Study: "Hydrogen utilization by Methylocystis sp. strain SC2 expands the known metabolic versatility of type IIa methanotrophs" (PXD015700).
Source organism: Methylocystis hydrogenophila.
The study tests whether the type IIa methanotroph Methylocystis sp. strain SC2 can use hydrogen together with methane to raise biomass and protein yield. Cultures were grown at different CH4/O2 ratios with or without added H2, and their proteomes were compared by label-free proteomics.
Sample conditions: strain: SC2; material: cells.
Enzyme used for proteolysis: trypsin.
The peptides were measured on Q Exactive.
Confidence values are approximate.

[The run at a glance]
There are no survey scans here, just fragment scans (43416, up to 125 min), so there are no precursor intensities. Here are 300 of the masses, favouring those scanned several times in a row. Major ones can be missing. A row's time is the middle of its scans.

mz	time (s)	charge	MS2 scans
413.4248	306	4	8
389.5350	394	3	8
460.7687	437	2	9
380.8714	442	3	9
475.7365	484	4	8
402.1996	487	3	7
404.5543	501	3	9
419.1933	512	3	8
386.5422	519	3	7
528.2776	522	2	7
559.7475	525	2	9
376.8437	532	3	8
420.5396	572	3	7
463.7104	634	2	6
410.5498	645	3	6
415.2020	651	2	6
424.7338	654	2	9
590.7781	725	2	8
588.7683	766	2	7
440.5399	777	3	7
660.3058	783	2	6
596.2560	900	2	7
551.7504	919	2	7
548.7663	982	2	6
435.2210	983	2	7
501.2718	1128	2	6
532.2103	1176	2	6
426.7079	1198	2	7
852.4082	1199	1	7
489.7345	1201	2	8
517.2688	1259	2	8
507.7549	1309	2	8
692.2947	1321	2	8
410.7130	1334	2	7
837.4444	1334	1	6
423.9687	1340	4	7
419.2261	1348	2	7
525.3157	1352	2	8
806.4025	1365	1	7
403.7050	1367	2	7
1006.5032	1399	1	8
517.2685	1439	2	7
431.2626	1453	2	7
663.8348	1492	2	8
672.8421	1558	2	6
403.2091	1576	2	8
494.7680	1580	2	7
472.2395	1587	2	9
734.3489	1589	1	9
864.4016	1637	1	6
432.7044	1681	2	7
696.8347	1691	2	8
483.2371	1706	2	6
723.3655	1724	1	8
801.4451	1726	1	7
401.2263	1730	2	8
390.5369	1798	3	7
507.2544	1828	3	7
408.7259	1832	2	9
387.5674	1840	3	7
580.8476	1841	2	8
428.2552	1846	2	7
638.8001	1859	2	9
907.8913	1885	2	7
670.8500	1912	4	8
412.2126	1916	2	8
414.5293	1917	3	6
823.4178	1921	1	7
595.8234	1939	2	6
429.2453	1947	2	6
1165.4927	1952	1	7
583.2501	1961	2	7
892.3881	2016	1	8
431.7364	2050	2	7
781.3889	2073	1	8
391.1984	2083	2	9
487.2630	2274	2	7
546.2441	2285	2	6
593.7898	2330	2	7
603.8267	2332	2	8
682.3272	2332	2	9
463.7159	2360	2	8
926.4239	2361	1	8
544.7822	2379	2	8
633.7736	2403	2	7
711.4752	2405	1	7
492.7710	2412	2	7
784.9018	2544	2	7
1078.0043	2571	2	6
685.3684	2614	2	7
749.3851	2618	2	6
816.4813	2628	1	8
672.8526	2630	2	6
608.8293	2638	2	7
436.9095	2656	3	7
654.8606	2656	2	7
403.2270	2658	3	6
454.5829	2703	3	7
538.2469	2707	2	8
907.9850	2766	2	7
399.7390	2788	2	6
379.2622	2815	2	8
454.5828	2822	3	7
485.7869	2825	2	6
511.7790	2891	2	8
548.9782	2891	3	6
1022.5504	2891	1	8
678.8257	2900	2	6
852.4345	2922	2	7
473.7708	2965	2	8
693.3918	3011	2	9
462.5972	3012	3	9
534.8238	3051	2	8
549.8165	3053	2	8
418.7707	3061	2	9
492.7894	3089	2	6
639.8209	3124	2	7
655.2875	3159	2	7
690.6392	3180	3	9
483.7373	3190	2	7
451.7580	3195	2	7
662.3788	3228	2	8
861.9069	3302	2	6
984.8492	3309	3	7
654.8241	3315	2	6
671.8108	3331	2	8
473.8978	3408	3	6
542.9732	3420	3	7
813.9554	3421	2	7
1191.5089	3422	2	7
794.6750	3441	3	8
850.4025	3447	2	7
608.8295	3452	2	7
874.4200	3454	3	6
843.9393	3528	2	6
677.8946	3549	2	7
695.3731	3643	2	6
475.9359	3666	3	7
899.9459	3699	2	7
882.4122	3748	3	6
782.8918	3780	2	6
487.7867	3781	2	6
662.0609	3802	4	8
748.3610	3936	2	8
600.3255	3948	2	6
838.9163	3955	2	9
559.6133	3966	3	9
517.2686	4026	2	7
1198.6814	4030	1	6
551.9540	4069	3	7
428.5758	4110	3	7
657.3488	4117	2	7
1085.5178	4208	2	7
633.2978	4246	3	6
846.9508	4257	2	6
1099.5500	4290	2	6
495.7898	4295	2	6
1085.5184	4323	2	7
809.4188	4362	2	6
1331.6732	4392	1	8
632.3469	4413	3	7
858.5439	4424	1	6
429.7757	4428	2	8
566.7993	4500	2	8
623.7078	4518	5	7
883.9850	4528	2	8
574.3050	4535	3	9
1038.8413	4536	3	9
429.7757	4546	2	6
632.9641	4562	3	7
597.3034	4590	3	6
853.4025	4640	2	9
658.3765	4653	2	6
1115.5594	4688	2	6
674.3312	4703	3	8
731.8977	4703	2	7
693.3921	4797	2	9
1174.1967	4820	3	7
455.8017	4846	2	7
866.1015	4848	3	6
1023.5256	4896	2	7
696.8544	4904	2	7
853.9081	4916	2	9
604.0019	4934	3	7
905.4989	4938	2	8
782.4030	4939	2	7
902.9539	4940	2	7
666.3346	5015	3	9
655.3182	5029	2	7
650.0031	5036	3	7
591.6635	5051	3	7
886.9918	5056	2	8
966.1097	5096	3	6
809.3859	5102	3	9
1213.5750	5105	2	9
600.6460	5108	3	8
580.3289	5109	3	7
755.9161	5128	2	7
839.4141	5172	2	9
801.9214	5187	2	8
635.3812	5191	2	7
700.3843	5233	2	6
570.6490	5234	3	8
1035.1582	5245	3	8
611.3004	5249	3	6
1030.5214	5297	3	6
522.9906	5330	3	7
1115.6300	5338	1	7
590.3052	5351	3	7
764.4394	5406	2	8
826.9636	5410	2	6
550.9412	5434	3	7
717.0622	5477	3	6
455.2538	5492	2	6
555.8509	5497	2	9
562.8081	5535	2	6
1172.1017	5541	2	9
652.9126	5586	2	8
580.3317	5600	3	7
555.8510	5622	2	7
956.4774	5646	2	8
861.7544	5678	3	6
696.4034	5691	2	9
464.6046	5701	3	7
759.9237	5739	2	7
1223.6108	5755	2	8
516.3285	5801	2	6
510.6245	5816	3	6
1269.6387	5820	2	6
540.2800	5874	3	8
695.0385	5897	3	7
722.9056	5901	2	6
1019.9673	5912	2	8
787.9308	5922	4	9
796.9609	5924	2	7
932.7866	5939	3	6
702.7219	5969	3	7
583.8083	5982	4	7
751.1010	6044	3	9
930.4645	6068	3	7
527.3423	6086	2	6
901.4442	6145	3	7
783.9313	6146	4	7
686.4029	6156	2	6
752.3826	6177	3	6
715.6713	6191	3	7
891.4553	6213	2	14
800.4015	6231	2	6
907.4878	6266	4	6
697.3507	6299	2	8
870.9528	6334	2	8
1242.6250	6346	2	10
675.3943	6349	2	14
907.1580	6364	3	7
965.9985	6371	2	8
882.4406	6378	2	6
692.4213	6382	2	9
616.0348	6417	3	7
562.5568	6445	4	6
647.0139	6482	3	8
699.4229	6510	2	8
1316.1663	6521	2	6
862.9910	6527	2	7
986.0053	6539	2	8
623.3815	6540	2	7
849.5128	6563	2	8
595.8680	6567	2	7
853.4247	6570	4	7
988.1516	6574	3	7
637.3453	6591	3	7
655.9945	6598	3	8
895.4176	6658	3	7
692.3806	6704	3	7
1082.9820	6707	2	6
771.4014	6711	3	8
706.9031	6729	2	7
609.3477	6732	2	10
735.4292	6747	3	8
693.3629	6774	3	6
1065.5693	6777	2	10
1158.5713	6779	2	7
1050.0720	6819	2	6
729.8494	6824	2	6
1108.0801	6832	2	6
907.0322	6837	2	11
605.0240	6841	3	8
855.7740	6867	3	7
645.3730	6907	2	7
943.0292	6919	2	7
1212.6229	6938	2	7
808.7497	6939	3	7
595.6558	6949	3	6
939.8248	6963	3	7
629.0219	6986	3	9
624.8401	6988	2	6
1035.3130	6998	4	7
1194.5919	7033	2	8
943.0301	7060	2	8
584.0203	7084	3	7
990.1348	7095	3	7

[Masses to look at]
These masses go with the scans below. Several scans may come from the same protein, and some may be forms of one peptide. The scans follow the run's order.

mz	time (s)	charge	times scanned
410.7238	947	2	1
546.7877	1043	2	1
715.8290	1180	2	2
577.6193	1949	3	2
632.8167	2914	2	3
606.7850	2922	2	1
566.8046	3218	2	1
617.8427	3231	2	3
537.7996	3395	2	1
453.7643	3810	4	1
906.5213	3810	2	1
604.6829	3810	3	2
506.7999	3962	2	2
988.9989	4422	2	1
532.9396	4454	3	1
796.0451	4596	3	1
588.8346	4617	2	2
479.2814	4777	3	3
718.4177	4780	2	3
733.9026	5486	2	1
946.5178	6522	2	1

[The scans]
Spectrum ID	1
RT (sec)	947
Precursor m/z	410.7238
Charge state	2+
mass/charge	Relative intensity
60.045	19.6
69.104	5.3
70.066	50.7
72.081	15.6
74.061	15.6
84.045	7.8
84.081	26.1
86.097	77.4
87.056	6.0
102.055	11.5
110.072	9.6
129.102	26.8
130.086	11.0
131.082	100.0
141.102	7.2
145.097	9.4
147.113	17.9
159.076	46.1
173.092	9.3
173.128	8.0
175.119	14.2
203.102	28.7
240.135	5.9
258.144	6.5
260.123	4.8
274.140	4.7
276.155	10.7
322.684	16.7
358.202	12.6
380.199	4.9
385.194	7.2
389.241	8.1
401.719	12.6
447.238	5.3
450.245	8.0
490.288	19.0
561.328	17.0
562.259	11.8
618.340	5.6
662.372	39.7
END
Peak identities:
a1: 60.045
imm(T): 74.061
imm(E-H2O): 84.045
imm(K-NH3): 84.081
imm(L/I): 86.097
imm(E): 102.055
y1-H2O: 129.102
y1-NH3: 130.086
a2: 131.082
internal-AT-CO: 145.097
y1: 147.113
b2: 159.076
internal-AT: 173.092
y2-H2O: 258.144
b3: 260.123
internal-TAT: 274.140
y2: 276.155
y6-H2O++: 322.684
y7-H2O++: 358.202
y3: 389.241
parent-H2O++: 401.719
y4: 490.288
y5: 561.328
y6: 662.372
Top candidate: SATATLEK [high]
From: Uncharacterized protein (EHO51_10175, A0A3G8M7J3, Methylocystis rosea)

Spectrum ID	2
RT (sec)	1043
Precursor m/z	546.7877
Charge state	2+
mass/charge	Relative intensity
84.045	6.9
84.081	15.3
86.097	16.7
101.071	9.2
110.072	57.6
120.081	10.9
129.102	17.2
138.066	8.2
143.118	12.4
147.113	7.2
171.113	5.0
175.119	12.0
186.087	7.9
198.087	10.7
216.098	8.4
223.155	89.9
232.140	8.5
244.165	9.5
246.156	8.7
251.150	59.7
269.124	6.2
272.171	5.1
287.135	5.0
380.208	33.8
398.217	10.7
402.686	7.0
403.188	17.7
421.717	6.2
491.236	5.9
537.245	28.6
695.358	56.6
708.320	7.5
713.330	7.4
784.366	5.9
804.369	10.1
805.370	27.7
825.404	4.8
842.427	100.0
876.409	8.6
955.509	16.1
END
Peak identities:
imm(Q-NH3): 84.045
imm(L/I): 86.097
imm(Q): 101.071
imm(H): 110.072
imm(F): 120.081
y1: 175.119
internal-QG: 186.087
a2: 223.155
y2: 232.140
b2: 251.150
b3-H2O: 380.208
b3: 398.217
y7++: 421.717
y6: 695.358
y7-NH3: 825.404
y7: 842.427
y8: 955.509
Top candidate: HIFPTHQGR [high]
From: Tryptophanase (F7D13_04860, A0ABX6EFD7, Methylocystis rosea)

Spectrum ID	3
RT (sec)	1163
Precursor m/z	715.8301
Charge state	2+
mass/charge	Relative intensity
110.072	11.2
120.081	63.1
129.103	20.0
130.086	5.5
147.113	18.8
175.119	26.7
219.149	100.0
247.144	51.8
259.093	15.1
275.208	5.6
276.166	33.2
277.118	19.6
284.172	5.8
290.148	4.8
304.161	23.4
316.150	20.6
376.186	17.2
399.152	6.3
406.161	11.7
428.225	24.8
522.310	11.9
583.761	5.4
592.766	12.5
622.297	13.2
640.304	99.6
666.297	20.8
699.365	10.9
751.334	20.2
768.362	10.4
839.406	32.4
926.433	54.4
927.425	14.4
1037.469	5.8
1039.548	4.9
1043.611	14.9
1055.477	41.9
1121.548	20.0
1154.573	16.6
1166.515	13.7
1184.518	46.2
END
Peak identities:
imm(H): 110.072
imm(F): 120.081
y1-H2O: 129.103
y1-NH3: 130.086
y1: 147.113
a2: 219.149
b2: 247.144
internal-EE: 259.093
internal-FE: 277.118
y2: 284.172
b3: 376.186
internal-FEE: 406.161
y4: 428.225
y11-H2O++: 583.761
y11++: 592.766
y6-H2O: 622.297
y6: 640.304
y12++: 666.297
y7-NH3: 751.334
y7: 768.362
y8: 839.406
y9: 926.433
y10-H2O: 1037.469
y10: 1055.477
y11-H2O: 1166.515
y11: 1184.518
Top candidate: VFEESAQPDGSHK [high]
From: Uncharacterized protein (F7D13_14780, A0ABX6ELA6, Methylocystis rosea)

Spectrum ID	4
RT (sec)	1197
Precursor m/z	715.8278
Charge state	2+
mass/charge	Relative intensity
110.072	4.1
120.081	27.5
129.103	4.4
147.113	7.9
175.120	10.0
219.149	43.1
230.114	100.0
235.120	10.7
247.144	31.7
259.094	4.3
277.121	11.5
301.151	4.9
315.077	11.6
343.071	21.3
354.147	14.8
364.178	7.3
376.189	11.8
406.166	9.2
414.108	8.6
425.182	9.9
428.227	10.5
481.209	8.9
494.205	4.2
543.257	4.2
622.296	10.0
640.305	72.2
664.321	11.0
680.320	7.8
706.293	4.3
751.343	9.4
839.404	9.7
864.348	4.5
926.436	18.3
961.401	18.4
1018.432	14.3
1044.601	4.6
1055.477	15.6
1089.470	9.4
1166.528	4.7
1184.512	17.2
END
Same precursor as scan 3. The peaks in common include that scan's b3, y1, y4, y6, y8, y9, y10 and y11.
Peak identities:
imm(H): 110.072
imm(F): 120.081
y1-H2O: 129.103
y1: 147.113
a2: 219.149
b2: 247.144
internal-EE: 259.094
internal-FE: 277.121
b3: 376.189
y4: 428.227
internal-PDGSH: 494.205
y5: 543.257
y6-H2O: 622.296
y6: 640.305
y7-NH3: 751.343
y8: 839.404
y9: 926.436
y10: 1055.477
y11: 1184.512
Top candidate: VFEESAQPDGSHK [high]
From: Uncharacterized protein (F7D13_14780, A0ABX6ELA6, Methylocystis rosea)

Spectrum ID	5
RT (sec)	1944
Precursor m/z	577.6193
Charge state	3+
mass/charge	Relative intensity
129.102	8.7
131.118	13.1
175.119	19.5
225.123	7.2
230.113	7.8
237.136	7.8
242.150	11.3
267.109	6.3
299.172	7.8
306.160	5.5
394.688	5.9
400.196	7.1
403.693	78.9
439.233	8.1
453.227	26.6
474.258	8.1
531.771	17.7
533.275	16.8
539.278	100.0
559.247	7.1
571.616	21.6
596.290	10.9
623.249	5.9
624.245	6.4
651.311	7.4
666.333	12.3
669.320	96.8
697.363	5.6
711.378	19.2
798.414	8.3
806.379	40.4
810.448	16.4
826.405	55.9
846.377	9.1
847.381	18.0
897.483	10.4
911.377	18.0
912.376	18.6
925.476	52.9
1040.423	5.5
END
Peak identities:
y1: 175.119
internal-VH: 237.136
internal-HE: 267.109
y6-H2O++: 394.688
b3: 400.196
y6++: 403.693
y3: 439.233
y7++: 453.227
b9++: 531.771
y13+++: 539.278
parent-H2O+++: 571.616
b10++: 596.290
y5-H2O: 651.311
y11++: 666.333
y5: 669.320
b6: 697.363
a7: 798.414
y6: 806.379
b7: 826.405
a8: 897.483
b8: 925.476
Top candidate: DQRPLSEVHETYTR [high]
From: Uncharacterized protein (EHO51_10175, A0A3G8M7J3, Methylocystis rosea)

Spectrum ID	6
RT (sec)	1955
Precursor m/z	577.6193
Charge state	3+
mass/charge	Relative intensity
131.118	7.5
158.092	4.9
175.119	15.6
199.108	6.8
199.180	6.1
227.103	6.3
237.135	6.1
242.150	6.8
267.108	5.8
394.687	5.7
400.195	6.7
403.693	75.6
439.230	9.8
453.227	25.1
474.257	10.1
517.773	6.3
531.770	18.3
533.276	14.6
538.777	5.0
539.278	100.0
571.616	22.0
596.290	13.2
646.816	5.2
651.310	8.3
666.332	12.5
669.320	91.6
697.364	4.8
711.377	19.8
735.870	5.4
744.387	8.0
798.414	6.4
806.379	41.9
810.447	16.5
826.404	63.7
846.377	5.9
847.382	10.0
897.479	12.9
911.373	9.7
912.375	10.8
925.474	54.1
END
Same precursor as scan 5 and at about the same time. Recurring here: that scan's y1, y3, y5, y6, y6++, y7++, y11++ and y13+++.
Peak identities:
y1-NH3: 158.092
y1: 175.119
internal-VH: 237.135
internal-HE: 267.108
y6-H2O++: 394.687
b3: 400.195
y6++: 403.693
y3: 439.230
y7++: 453.227
b9++: 531.770
y13+++: 539.278
parent-H2O+++: 571.616
b10++: 596.290
b11++: 646.816
y5-H2O: 651.310
y11++: 666.332
y5: 669.320
b6: 697.364
y12-NH3++: 735.870
y12++: 744.387
a7: 798.414
y6: 806.379
b7: 826.404
a8: 897.479
b8: 925.474
Top candidate: DQRPLSEVHETYTR [high]
From: Uncharacterized protein (EHO51_10175, A0A3G8M7J3, Methylocystis rosea)

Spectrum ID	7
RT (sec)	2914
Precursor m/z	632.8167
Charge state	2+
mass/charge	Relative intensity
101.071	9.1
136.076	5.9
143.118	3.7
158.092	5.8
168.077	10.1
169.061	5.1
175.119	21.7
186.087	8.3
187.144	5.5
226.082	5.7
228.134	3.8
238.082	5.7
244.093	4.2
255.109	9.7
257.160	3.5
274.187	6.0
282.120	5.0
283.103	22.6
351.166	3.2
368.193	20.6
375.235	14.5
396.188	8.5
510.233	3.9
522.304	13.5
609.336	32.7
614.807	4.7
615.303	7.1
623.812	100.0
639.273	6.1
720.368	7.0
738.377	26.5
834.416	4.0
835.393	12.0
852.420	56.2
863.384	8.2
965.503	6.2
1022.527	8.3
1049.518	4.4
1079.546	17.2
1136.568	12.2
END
Peak identities:
a1: 101.071
a2: 158.092
b2-H2O: 168.077
b2-NH3: 169.061
y1: 175.119
b2: 186.087
b3-NH3: 226.082
internal-LN: 228.134
internal-NE: 244.093
y2-NH3: 257.160
y2: 274.187
b4-H2O: 282.120
b4-NH3: 283.103
y3: 375.235
b5-NH3: 396.188
b6-NH3: 510.233
y4: 522.304
y5: 609.336
parent-H2O++: 623.812
b7-NH3: 639.273
y6-H2O: 720.368
y6: 738.377
y7-H2O: 834.416
y7-NH3: 835.393
y7: 852.420
y8: 965.503
y9: 1022.527
y10: 1079.546
y11: 1136.568
Top candidate: QGGGLNESFTVR [high]
From: Large ribosomal subunit protein bL19 (rplS, A0A3G8M4M1, Methylocystis rosea)

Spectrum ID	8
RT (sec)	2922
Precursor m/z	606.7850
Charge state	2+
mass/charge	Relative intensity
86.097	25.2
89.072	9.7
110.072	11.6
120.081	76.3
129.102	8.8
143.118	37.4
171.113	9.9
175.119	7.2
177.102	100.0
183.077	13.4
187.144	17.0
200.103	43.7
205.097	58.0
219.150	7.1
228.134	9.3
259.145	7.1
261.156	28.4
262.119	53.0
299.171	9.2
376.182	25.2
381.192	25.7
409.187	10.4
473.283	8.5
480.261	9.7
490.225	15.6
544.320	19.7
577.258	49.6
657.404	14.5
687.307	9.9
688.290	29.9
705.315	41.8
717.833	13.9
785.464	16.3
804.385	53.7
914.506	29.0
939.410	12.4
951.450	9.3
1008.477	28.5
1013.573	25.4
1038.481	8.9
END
Peak identities:
imm(F): 120.081
y1-H2O: 129.102
a2: 177.102
b2: 205.097
internal-VQ: 228.134
y3: 261.156
b3: 262.119
y4: 376.182
a4: 381.192
b4: 409.187
y5: 490.225
y6: 577.258
y7-H2O: 687.307
y7-NH3: 688.290
y7: 705.315
y8: 804.385
y9: 951.450
y10: 1008.477
Top candidate: GFGFVQSNDGGK [high]
From: Cold-shock protein (LMG27198_23040, A0A9W6GUI4, Methylocystis echinoides)
Probable second peptide in the scan: AQVEQLALNAR (2+, m/z 606.84): y1 175.119, b2 200.103, b3 299.171, y4 473.283, y5 544.320, y6 657.404, y7 785.464, y8 914.506, y9 1013.573

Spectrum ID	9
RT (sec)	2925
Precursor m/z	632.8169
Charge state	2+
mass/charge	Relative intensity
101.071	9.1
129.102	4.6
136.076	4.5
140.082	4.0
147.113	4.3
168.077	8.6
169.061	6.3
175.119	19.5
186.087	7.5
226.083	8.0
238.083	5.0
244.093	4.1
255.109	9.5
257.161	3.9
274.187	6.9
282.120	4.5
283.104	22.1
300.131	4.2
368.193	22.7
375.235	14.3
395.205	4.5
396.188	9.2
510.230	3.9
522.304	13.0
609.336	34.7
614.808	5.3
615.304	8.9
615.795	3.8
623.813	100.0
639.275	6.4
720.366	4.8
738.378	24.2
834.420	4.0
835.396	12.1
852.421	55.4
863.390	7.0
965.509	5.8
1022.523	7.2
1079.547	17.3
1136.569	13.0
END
Same precursor as scan 7 and at about the same time. Recurring here: scan 7's y4, y5, y6, y7, y8, y9, y10 and y11.
Peak identities:
a1: 101.071
b2-H2O: 168.077
b2-NH3: 169.061
y1: 175.119
b2: 186.087
b3-NH3: 226.083
internal-NE: 244.093
y2-NH3: 257.161
y2: 274.187
b4-H2O: 282.120
b4-NH3: 283.104
b4: 300.131
y3: 375.235
b5-H2O: 395.205
b5-NH3: 396.188
b6-NH3: 510.230
y4: 522.304
y5: 609.336
parent-H2O++: 623.813
b7-NH3: 639.275
y6-H2O: 720.366
y6: 738.378
y7-NH3: 835.396
y7: 852.421
y8: 965.509
y9: 1022.523
y10: 1079.547
y11: 1136.569
Top candidate: QGGGLNESFTVR [high]
From: Large ribosomal subunit protein bL19 (rplS, A0A3G8M4M1, Methylocystis rosea)

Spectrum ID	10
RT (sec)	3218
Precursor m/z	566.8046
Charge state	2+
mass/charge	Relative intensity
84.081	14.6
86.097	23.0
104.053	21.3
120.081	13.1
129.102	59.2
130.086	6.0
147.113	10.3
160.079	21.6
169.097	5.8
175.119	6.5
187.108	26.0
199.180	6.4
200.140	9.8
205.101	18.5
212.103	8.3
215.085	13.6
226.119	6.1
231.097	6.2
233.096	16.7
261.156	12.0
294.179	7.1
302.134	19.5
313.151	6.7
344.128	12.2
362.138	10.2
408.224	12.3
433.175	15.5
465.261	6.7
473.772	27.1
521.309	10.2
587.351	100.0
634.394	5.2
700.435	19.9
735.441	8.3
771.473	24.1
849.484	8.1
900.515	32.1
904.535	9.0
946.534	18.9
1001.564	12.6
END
Peak identities:
imm(L/I): 86.097
imm(M): 104.053
y1: 175.119
a2: 205.101
b2-H2O: 215.085
internal-TE: 231.097
b2: 233.096
y5++: 294.179
internal-TEA: 302.134
b3-H2O: 344.128
b3: 362.138
b4: 433.175
y5: 587.351
y6: 700.435
y7: 771.473
y8: 900.515
y9: 1001.564
Top candidate: MTEALPITTR [high]
From: Tryptophanase (F7D13_04860, A0ABX6EFD7, Methylocystis rosea)

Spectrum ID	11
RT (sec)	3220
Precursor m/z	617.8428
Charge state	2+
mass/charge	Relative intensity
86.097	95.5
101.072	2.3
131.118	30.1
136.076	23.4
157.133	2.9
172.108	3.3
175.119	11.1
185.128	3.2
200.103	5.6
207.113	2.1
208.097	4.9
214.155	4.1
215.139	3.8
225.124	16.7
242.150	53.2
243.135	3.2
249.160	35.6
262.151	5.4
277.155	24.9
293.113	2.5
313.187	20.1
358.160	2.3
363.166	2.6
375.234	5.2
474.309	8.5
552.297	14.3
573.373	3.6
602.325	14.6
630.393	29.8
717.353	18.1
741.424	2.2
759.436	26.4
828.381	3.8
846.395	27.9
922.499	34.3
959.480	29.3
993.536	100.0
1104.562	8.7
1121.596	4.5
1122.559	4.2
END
Peak identities:
imm(L/I): 86.097
imm(Q): 101.072
imm(Y): 136.076
internal-QA-CO: 172.108
y1: 175.119
internal-QA: 200.103
a2: 214.155
b2-NH3: 225.124
b2: 242.150
y2: 262.151
internal-YE: 293.113
b3: 313.187
internal-QAY: 363.166
y3: 375.234
y10-H2O++: 552.297
y5: 573.373
y6: 630.393
y7-H2O: 741.424
y7: 759.436
y8: 922.499
y9: 993.536
y10-NH3: 1104.562
y10: 1121.596
Top candidate: IQAYEGVVISR [high]
From: Large ribosomal subunit protein bL19 (rplS, A0A3G8M4M1, Methylocystis rosea)

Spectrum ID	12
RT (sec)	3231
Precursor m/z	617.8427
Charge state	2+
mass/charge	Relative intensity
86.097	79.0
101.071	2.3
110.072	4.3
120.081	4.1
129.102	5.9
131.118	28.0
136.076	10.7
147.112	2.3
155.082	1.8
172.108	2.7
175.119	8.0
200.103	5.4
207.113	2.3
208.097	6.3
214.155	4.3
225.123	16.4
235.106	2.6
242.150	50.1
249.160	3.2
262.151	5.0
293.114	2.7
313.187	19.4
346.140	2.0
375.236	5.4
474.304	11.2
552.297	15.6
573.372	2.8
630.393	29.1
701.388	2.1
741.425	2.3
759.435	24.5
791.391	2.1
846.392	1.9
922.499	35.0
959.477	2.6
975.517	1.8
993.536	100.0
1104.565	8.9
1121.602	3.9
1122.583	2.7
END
The same precursor as scan 11 and at about the same time. Shared peaks include scan 11's y2, y3, y5, y6, y7, y8, y9 and y10.
Peak identities:
imm(L/I): 86.097
imm(Q): 101.071
imm(Y): 136.076
internal-QA-CO: 172.108
y1: 175.119
internal-QA: 200.103
internal-AY-CO: 207.113
a2: 214.155
b2-NH3: 225.123
internal-AY: 235.106
b2: 242.150
y2: 262.151
internal-YE: 293.114
b3: 313.187
y3: 375.236
y4: 474.304
y10-H2O++: 552.297
y5: 573.372
y6: 630.393
y7-H2O: 741.425
y7: 759.435
y8: 922.499
y9-H2O: 975.517
y9: 993.536
y10-NH3: 1104.565
y10: 1121.602
Top candidate: IQAYEGVVISR [high]
From: Large ribosomal subunit protein bL19 (rplS, A0A3G8M4M1, Methylocystis rosea)

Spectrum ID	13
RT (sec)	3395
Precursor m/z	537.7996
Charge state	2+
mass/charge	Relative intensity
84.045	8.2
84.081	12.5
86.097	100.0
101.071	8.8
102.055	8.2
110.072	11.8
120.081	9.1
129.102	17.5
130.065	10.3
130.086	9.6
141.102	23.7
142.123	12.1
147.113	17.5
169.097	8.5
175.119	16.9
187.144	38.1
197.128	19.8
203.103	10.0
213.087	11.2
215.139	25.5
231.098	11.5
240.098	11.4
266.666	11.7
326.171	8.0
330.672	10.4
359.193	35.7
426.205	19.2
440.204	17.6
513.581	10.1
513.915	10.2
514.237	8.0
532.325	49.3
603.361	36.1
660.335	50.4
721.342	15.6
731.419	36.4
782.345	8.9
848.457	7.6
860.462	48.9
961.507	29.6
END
Peak identities:
imm(E-H2O): 84.045
imm(L/I): 86.097
imm(Q): 101.071
imm(E): 102.055
imm(F): 120.081
internal-AP-CO: 141.102
internal-AP: 169.097
y1: 175.119
a2: 187.144
b2-H2O: 197.128
internal-TE-CO: 203.103
internal-TE-H2O: 213.087
b2: 215.139
internal-TE: 231.098
y4++: 266.666
b3-H2O: 326.171
y4: 532.325
y5: 603.361
y6: 731.419
y7: 860.462
y8: 961.507
Top candidate: ITEQAPFLR [high]
From: Tryptophanase (F7D13_04860, A0ABX6EFD7, Methylocystis rosea)

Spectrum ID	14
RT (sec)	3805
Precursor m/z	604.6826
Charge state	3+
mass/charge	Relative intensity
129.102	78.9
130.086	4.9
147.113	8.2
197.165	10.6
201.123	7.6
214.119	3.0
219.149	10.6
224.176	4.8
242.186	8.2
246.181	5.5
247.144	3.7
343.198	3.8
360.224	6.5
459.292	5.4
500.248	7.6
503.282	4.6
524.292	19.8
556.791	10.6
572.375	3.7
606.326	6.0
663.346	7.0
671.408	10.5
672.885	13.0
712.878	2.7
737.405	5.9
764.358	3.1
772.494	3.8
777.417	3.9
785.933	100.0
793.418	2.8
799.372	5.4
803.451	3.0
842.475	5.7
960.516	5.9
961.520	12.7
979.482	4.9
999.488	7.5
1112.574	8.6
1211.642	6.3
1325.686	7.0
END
Peak identities:
y1-H2O: 129.102
y1-NH3: 130.086
y1: 147.113
internal-TV: 201.123
internal-VN: 214.119
b2-H2O: 224.176
b2: 242.186
y2: 246.181
y3-NH3: 343.198
y3: 360.224
y4: 459.292
y14+++: 524.292
y5: 572.375
y12++: 672.885
y13++: 737.405
y7: 772.494
y14-NH3++: 777.417
y14++: 785.933
y15++: 842.475
Top candidate: KIPEFRPGDTVIVNVK [high]
From: Large ribosomal subunit protein bL19 (rplS, A0A3G8M4M1, Methylocystis rosea)

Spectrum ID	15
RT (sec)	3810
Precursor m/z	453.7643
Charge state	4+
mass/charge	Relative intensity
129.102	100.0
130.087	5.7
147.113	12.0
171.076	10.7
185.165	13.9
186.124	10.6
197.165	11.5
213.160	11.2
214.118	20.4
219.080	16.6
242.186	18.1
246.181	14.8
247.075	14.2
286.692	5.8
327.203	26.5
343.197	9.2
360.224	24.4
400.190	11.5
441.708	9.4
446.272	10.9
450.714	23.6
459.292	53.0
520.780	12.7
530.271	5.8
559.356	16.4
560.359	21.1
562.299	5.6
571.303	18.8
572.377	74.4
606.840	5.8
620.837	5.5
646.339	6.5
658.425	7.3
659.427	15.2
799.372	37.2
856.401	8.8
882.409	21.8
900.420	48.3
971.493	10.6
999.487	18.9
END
Same neutral mass as scan 14, at another charge and at about the same time. Recurring here: that scan's b2, y1, y2, y3, y4 and y5.
Peak identities:
y1-H2O: 129.102
y1-NH3: 130.087
y1: 147.113
b2: 242.186
y2: 246.181
y5++: 286.692
internal-IVN: 327.203
y3-NH3: 343.197
y3: 360.224
y4: 459.292
b9++: 520.780
internal-PEFR: 530.271
b10-H2O++: 562.299
b10++: 571.303
y5: 572.377
b11++: 620.837
Top candidate: KIPEFRPGDTVIVNVK [high]
From: Large ribosomal subunit protein bL19 (rplS, A0A3G8M4M1, Methylocystis rosea)

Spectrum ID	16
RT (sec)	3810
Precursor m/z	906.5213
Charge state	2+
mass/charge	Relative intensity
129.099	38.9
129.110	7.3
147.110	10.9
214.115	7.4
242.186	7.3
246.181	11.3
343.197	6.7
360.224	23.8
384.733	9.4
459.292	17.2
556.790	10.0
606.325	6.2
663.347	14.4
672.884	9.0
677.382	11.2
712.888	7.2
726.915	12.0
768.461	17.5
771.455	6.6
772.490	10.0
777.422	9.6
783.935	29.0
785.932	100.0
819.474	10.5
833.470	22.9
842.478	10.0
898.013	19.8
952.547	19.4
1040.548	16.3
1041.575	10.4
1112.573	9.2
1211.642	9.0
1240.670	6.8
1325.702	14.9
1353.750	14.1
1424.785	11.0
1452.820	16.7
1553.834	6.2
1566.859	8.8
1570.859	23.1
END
The same neutral mass as scan 15, in a different charge state and at about the same time. The peaks in common include scan 15's b2, y2, y3 and y4.
Peak identities:
b2: 242.186
y2: 246.181
y3-NH3: 343.197
y3: 360.224
y4: 459.292
y12++: 672.884
b12++: 677.382
b13++: 726.915
b6: 771.455
y7: 772.490
y14-NH3++: 777.422
b14++: 783.935
y14++: 785.932
b15++: 833.470
y15++: 842.478
parent-NH3++: 898.013
b9: 1040.548
b11: 1240.670
b12: 1353.750
b13: 1452.820
y14-NH3: 1553.834
b14: 1566.859
y14: 1570.859
Top candidate: KIPEFRPGDTVIVNVK [high]
From: Large ribosomal subunit protein bL19 (rplS, A0A3G8M4M1, Methylocystis rosea)

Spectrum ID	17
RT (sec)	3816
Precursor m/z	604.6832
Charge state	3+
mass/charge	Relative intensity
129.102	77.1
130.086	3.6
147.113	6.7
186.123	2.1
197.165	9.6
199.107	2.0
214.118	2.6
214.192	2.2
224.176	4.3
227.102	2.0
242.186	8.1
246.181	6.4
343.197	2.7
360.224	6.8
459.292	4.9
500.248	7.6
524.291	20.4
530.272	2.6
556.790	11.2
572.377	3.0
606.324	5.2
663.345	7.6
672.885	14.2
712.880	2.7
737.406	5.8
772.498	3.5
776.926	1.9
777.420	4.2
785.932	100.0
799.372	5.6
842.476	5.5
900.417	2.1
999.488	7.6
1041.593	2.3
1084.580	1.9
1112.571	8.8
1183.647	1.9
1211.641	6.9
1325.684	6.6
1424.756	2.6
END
The same neutral mass as scan 16, at another charge and at about the same time. Recurring here: scan 16's b2, y2, y3, y4, y7, y12++, y14++ and y15++.
Peak identities:
y1-H2O: 129.102
y1-NH3: 130.086
y1: 147.113
internal-VN-CO: 186.123
internal-PE-CO: 199.107
internal-VN: 214.118
a2: 214.192
b2-H2O: 224.176
internal-PE: 227.102
b2: 242.186
y2: 246.181
y3-NH3: 343.197
y3: 360.224
y4: 459.292
y14+++: 524.291
internal-PEFR: 530.272
y5: 572.377
y12++: 672.885
y13++: 737.406
y7: 772.498
y14-H2O++: 776.926
y14-NH3++: 777.420
y14++: 785.932
y15++: 842.476
y10: 1041.593
Top candidate: KIPEFRPGDTVIVNVK [high]
From: Large ribosomal subunit protein bL19 (rplS, A0A3G8M4M1, Methylocystis rosea)

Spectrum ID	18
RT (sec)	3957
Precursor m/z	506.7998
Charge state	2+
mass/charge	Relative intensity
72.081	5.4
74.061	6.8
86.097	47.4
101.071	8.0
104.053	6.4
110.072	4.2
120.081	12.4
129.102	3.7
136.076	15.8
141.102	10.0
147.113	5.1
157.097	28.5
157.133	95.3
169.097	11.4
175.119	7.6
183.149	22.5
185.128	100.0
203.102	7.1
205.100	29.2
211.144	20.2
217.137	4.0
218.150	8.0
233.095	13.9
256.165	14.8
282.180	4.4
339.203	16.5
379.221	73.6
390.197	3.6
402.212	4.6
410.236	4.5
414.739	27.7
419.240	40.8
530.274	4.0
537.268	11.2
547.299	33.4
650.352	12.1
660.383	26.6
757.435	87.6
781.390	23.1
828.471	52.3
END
Peak identities:
imm(L/I): 86.097
imm(Q): 101.071
imm(F): 120.081
internal-AP-CO: 141.102
a2: 157.133
internal-AP: 169.097
y1: 175.119
internal-PL-CO: 183.149
b2: 185.128
internal-PL: 211.144
b3: 256.165
internal-IAP: 282.180
internal-PLQ: 339.203
y6++: 379.221
y3-NH3: 402.212
y7++: 414.739
y3: 419.240
y4-NH3: 530.274
y4: 547.299
y5: 660.383
y6: 757.435
y7: 828.471
Top candidate: AIAPLQPFR [high]
From: Uncharacterized protein (EHO51_10175, A0A3G8M7J3, Methylocystis rosea)

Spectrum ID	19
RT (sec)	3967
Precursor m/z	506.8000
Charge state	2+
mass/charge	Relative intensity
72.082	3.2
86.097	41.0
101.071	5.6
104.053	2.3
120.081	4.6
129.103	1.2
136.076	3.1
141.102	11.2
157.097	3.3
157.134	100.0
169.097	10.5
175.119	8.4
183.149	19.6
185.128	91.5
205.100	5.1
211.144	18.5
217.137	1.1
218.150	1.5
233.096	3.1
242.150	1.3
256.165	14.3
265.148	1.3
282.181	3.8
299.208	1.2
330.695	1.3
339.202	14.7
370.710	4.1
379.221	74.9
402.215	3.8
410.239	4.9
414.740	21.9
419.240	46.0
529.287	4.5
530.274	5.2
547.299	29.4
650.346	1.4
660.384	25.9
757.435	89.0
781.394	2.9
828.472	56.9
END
Same precursor as scan 18 and at about the same time. The peaks in common include that scan's y1, y3, y4, y5, y6, y6++, y7 and y7++.
Peak identities:
imm(L/I): 86.097
imm(Q): 101.071
imm(F): 120.081
internal-AP-CO: 141.102
a2: 157.134
internal-AP: 169.097
y1: 175.119
internal-PL-CO: 183.149
b2: 185.128
internal-PL: 211.144
internal-LQ: 242.150
b3: 256.165
internal-IAP: 282.181
y5++: 330.695
internal-PLQ: 339.202
y6-NH3++: 370.710
y6++: 379.221
y3-NH3: 402.215
internal-APLQ: 410.239
y7++: 414.740
y3: 419.240
y4-H2O: 529.287
y4-NH3: 530.274
y4: 547.299
y5: 660.384
y6: 757.435
y7: 828.472
Top candidate: AIAPLQPFR [high]
From: Uncharacterized protein (EHO51_10175, A0A3G8M7J3, Methylocystis rosea)

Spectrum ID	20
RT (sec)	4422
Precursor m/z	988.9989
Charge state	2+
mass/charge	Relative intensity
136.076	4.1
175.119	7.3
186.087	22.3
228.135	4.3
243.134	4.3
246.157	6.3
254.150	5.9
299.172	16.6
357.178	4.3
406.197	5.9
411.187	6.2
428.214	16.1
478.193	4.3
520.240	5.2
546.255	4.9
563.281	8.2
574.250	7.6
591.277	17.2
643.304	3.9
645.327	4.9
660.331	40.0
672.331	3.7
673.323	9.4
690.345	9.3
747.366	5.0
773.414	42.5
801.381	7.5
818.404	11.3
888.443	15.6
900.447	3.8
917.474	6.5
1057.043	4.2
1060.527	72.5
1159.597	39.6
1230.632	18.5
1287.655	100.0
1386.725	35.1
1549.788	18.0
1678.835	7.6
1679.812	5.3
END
Peak identities:
imm(Y): 136.076
y1: 175.119
b2: 186.087
internal-NI: 228.135
internal-IE: 243.134
y2: 246.157
b3: 299.172
internal-NIE: 357.178
internal-IEY: 406.197
b4-NH3: 411.187
b4: 428.214
internal-NIEY: 520.240
y5-NH3: 546.255
y5: 563.281
b5-NH3: 574.250
b5: 591.277
y6-NH3: 643.304
y6: 660.331
b6-H2O: 672.331
b6-NH3: 673.323
b6: 690.345
b7: 747.366
y7: 773.414
b8-NH3: 801.381
b8: 818.404
y8: 888.443
b9-NH3: 900.447
b9: 917.474
y10: 1060.527
y11: 1159.597
y12: 1230.632
y13: 1287.655
y14: 1386.725
y15: 1549.788
y16: 1678.835
Top candidate: ANIEYVGAVATDLPSTEAR [high]
From: Tryptophanase (F7D13_04860, A0ABX6EFD7, Methylocystis rosea)

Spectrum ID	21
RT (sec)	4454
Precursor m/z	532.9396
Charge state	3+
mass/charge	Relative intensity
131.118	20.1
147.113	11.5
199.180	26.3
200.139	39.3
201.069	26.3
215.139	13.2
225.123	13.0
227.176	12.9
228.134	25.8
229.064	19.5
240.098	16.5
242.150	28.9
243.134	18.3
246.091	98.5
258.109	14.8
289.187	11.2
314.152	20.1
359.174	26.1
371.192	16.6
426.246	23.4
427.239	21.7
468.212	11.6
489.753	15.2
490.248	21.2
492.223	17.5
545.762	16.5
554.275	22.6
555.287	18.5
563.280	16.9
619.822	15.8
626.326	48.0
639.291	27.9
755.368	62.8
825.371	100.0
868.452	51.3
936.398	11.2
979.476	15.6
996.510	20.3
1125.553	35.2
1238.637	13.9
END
Peak identities:
y1: 147.113
internal-II-CO: 199.180
y2-H2O: 200.139
internal-IE-CO: 215.139
internal-IE-H2O: 225.123
internal-II: 227.176
internal-NI: 228.134
b2-NH3: 229.064
internal-EQ-H2O: 240.098
internal-QL: 242.150
internal-IE: 243.134
b2: 246.091
internal-EQ: 258.109
y3: 289.187
b3: 359.174
internal-IEQ: 371.192
y4: 426.246
y9-H2O++: 489.753
y9-NH3++: 490.248
y10-H2O++: 554.275
y5: 555.287
y10++: 563.280
y11++: 619.822
y6: 626.326
y7: 755.368
y8: 868.452
y9-NH3: 979.476
y9: 996.510
y10: 1125.553
y11: 1238.637
Top candidate: MNIIEQLEAEHAAK [high]
From: Large ribosomal subunit protein bL19 (rplS, A0A3G8M4M1, Methylocystis rosea)

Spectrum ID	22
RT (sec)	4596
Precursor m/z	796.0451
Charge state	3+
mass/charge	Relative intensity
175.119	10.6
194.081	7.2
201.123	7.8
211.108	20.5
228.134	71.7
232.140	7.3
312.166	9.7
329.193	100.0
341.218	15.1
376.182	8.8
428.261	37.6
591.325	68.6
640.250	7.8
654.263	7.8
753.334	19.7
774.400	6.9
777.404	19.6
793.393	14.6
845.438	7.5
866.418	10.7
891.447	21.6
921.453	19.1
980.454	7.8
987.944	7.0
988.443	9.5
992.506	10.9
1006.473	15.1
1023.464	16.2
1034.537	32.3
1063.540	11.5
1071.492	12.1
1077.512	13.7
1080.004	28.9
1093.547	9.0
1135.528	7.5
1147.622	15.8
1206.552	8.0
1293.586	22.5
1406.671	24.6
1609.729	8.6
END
Peak identities:
y1: 175.119
internal-LS: 201.123
b2-NH3: 211.108
b2: 228.134
y2: 232.140
y3-NH3: 312.166
y3: 329.193
b3: 341.218
y4: 428.261
y5: 591.325
y6: 777.404
y7: 891.447
b9: 980.454
y17++: 987.944
y17++ M+1: 988.443
y8: 1006.473
y18++: 1023.464
y19-NH3++: 1071.492
y9: 1077.512
y19++: 1080.004
b10: 1093.547
y20-NH3++: 1135.528
y10: 1206.552
y11: 1293.586
y12: 1406.671
b15: 1609.729
Top candidate: VQLAC(+57.02)GDHVLSEADNWYVPGR [high]
From: Uncharacterized protein (EHO51_10175, A0A3G8M7J3, Methylocystis rosea)

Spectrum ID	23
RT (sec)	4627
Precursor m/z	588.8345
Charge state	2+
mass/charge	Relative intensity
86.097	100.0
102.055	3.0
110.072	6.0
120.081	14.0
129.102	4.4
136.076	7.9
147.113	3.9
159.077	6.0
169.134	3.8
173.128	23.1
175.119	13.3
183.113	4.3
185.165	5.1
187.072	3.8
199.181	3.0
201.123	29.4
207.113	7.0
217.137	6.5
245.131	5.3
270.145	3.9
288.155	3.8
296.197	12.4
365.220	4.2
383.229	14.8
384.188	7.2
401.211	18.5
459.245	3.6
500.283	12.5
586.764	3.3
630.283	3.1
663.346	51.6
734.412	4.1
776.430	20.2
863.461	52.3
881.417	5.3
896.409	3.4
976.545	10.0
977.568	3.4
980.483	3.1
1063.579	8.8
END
Peak identities:
imm(L/I): 86.097
imm(E): 102.055
imm(Y): 136.076
a2: 173.128
y1: 175.119
b2-H2O: 183.113
b2: 201.123
internal-SIS-H2O: 270.145
internal-SIS: 288.155
b3-H2O: 296.197
b4-H2O: 383.229
y3-NH3: 384.188
y3: 401.211
y4: 500.283
y5: 663.346
y6: 776.430
y7: 863.461
y8: 976.545
y9: 1063.579
Top candidate: LSISIYVPER [high]
From: Uncharacterized protein (F7D13_14780, A0ABX6ELA6, Methylocystis rosea)

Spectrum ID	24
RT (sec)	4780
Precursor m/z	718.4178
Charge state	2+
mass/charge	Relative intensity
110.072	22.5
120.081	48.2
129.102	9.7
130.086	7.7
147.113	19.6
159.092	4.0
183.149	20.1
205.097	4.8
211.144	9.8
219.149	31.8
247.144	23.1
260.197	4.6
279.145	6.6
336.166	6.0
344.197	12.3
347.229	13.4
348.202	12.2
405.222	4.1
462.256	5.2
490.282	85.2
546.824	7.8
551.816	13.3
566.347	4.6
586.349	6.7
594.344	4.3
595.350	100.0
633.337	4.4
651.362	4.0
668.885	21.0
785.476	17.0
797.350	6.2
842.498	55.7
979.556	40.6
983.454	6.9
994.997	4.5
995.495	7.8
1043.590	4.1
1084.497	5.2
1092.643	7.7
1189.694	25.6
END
Peak identities:
imm(H): 110.072
imm(F): 120.081
y1-H2O: 129.102
y1-NH3: 130.086
y1: 147.113
internal-PI-CO: 183.149
internal-PI: 211.144
a2: 219.149
b2: 247.144
y2: 260.197
b3: 344.197
y3: 347.229
internal-PIH: 348.202
internal-PIHG: 405.222
y4: 462.256
y9++: 490.282
y10++: 546.824
a5: 566.347
y11-H2O++: 586.349
b5: 594.344
y11++: 595.350
b6: 651.362
y12++: 668.885
y7: 785.476
y8: 842.498
y9: 979.556
y10: 1092.643
y11: 1189.694
Top candidate: VFPIHGPLIDSIK [high]
From: Large ribosomal subunit protein bL19 (rplS, A0A3G8M4M1, Methylocystis rosea)

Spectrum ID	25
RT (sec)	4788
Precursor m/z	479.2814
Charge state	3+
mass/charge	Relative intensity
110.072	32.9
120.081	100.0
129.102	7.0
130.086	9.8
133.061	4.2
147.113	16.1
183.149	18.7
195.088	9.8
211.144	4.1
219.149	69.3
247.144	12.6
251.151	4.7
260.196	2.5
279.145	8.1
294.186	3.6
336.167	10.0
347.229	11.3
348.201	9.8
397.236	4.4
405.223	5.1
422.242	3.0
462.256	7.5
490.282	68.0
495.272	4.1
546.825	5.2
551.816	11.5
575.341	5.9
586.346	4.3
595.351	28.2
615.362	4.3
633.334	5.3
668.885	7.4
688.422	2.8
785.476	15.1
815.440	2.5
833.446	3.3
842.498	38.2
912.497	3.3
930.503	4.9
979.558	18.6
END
Same neutral mass as scan 24, at another charge and at about the same time. Shared peaks include that scan's y4, y7, y8, y9, y9++, y10++, y11++ and y12++.
Peak identities:
imm(H): 110.072
imm(F): 120.081
y1-H2O: 129.102
y1-NH3: 130.086
y1: 147.113
internal-PI-CO: 183.149
internal-HG: 195.088
internal-PI: 211.144
a2: 219.149
b2: 247.144
internal-IH: 251.151
y2: 260.196
y3: 347.229
internal-PIH: 348.201
y11+++: 397.236
internal-PIHG: 405.223
y4: 462.256
y9++: 490.282
internal-FPIH: 495.272
y10++: 546.825
y5: 575.341
y11-H2O++: 586.346
y11++: 595.351
internal-PIHGPL: 615.362
y12++: 668.885
y6: 688.422
y7: 785.476
y8: 842.498
y9: 979.558
Top candidate: VFPIHGPLIDSIK [high]
From: Large ribosomal subunit protein bL19 (rplS, A0A3G8M4M1, Methylocystis rosea)

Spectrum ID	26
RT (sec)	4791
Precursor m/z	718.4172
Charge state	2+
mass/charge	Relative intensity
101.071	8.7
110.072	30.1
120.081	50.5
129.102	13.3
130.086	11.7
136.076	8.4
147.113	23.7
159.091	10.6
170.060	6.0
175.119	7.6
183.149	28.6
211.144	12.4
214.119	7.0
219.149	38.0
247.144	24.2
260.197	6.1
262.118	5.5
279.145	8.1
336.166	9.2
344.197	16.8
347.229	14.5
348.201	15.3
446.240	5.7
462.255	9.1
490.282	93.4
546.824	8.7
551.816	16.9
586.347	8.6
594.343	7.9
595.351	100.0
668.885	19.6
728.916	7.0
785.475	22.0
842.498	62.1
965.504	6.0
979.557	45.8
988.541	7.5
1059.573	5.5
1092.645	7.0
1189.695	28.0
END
The same precursor as scan 24 and at about the same time. Shared peaks include that scan's y8, y9, y9++, y10, y10++, y11, y11++ and y12++.
Peak identities:
imm(H): 110.072
imm(F): 120.081
y1-H2O: 129.102
y1-NH3: 130.086
y1: 147.113
internal-PI-CO: 183.149
internal-PI: 211.144
a2: 219.149
b2: 247.144
y2: 260.197
b3: 344.197
y3: 347.229
internal-PIH: 348.201
y4: 462.255
y9++: 490.282
y10++: 546.824
y11-H2O++: 586.347
b5: 594.343
y11++: 595.351
y12++: 668.885
y7: 785.475
y8: 842.498
y9: 979.557
y10: 1092.645
y11: 1189.695
Top candidate: VFPIHGPLIDSIK [high]
From: Large ribosomal subunit protein bL19 (rplS, A0A3G8M4M1, Methylocystis rosea)

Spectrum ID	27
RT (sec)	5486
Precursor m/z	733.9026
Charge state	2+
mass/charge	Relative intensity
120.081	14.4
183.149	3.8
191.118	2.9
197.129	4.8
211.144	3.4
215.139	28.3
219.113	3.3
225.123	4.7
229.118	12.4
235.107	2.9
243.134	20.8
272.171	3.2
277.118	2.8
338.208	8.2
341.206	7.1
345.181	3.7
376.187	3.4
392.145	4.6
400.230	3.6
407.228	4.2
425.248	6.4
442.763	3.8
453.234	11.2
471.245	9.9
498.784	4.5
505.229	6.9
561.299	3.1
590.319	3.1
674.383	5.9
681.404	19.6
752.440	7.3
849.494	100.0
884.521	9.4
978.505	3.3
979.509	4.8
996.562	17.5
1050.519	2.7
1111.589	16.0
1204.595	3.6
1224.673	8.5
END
Peak identities:
imm(F): 120.081
internal-PL-CO: 183.149
internal-PL: 211.144
a2: 215.139
b2-H2O: 225.123
internal-LD: 229.118
b2: 243.134
y2: 272.171
b3-H2O: 338.208
y7++: 341.206
internal-LDF: 376.187
y4: 400.230
y9++: 425.248
b4-H2O: 453.234
b4: 471.245
y10++: 498.784
y7: 681.404
y8: 752.440
y9: 849.494
y10: 996.562
y11: 1111.589
y12: 1224.673
Top candidate: E(+14.02)VLDFPAPLAGAPR [fairly high]
From: Uncharacterized protein (EHO51_10175, A0A3G8M7J3, Methylocystis rosea)

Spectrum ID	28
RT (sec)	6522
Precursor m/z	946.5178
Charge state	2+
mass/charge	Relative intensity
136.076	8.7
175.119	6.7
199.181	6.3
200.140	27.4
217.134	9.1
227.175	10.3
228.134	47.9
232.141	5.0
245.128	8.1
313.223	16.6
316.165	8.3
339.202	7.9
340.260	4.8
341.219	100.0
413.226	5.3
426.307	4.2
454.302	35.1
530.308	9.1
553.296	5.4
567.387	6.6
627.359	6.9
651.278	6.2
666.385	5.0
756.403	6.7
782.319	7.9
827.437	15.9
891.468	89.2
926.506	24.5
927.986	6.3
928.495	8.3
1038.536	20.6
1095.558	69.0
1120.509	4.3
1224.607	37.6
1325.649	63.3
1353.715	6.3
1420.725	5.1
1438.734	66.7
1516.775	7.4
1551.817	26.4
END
Peak identities:
imm(Y): 136.076
y1: 175.119
internal-LL-CO: 199.181
a2: 200.140
internal-FP-CO: 217.134
internal-LL: 227.175
b2: 228.134
y2: 232.141
internal-FP: 245.128
a3: 313.223
internal-LLI: 340.260
b3: 341.219
a4: 426.307
b4: 454.302
y6: 530.308
b5: 567.387
y9: 891.468
y10: 1038.536
y11: 1095.558
y12: 1224.607
y13: 1325.649
y14-H2O: 1420.725
y14: 1438.734
y15: 1551.817
Top candidate: NLLILTEGFPTYGGLAGR [high]
From: Tryptophanase (F7D13_04860, A0ABX6EFD7, Methylocystis rosea)

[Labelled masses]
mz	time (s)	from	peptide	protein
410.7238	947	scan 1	SATATLEK	Uncharacterized protein (A0A3G8M7J3)
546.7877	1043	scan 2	HIFPTHQGR	Tryptophanase (A0ABX6EFD7)
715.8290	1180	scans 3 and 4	VFEESAQPDGSHK	Uncharacterized protein (A0ABX6ELA6)
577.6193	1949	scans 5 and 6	DQRPLSEVHETYTR	Uncharacterized protein (A0A3G8M7J3)
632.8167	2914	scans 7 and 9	QGGGLNESFTVR	rplS
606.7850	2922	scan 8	GFGFVQSNDGGK	Cold-shock protein (A0A9W6GUI4)
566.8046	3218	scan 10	MTEALPITTR	Tryptophanase (A0ABX6EFD7)
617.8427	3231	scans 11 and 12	IQAYEGVVISR	rplS
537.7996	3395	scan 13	ITEQAPFLR	Tryptophanase (A0ABX6EFD7)
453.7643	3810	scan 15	KIPEFRPGDTVIVNVK	rplS
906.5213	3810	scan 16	KIPEFRPGDTVIVNVK	rplS
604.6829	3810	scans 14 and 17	KIPEFRPGDTVIVNVK	rplS
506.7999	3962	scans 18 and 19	AIAPLQPFR	Uncharacterized protein (A0A3G8M7J3)
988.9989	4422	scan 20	ANIEYVGAVATDLPSTEAR	Tryptophanase (A0ABX6EFD7)
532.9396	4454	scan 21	MNIIEQLEAEHAAK	rplS
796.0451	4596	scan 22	VQLAC(+57.02)GDHVLSEADNWYVPGR	Uncharacterized protein (A0A3G8M7J3)
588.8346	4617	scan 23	LSISIYVPER	Uncharacterized protein (A0ABX6ELA6)
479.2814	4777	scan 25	VFPIHGPLIDSIK	rplS
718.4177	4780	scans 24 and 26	VFPIHGPLIDSIK	rplS
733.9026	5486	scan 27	E(+14.02)VLDFPAPLAGAPR	Uncharacterized protein (A0A3G8M7J3)
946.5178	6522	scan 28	NLLILTEGFPTYGGLAGR	Tryptophanase (A0ABX6EFD7)

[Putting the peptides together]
- Scans 1, 5, 6, 18, 19, 22 and 27: 5 peptides of Uncharacterized protein (EHO51_10175, A0A3G8M7J3, Methylocystis rosea). These scans cover residues 50-57, 103-123, 142-150 and 200-227 of its 228 residues.
- Scans 2, 10, 13, 20 and 28: 5 peptides of Tryptophanase (F7D13_04860, A0ABX6EFD7, Methylocystis rosea). These scans cover residues 12-21, 92-100, 128-146, 280-297 and 440-448 of its 458 residues.
- Scans 3, 4 and 23: 2 peptides of Uncharacterized protein (F7D13_14780, A0ABX6ELA6, Methylocystis rosea). These scans cover residues 82-94 and 162-171 of its 331 residues.
- Scans 7, 9, 11, 12, 14, 15, 16, 17, 21, 24, 25 and 26: 5 peptides of Large ribosomal subunit protein bL19 (rplS, A0A3G8M4M1, Methylocystis rosea). These scans cover residues 1-14, 20-35, 44-66 and 77-89 of its 128 residues.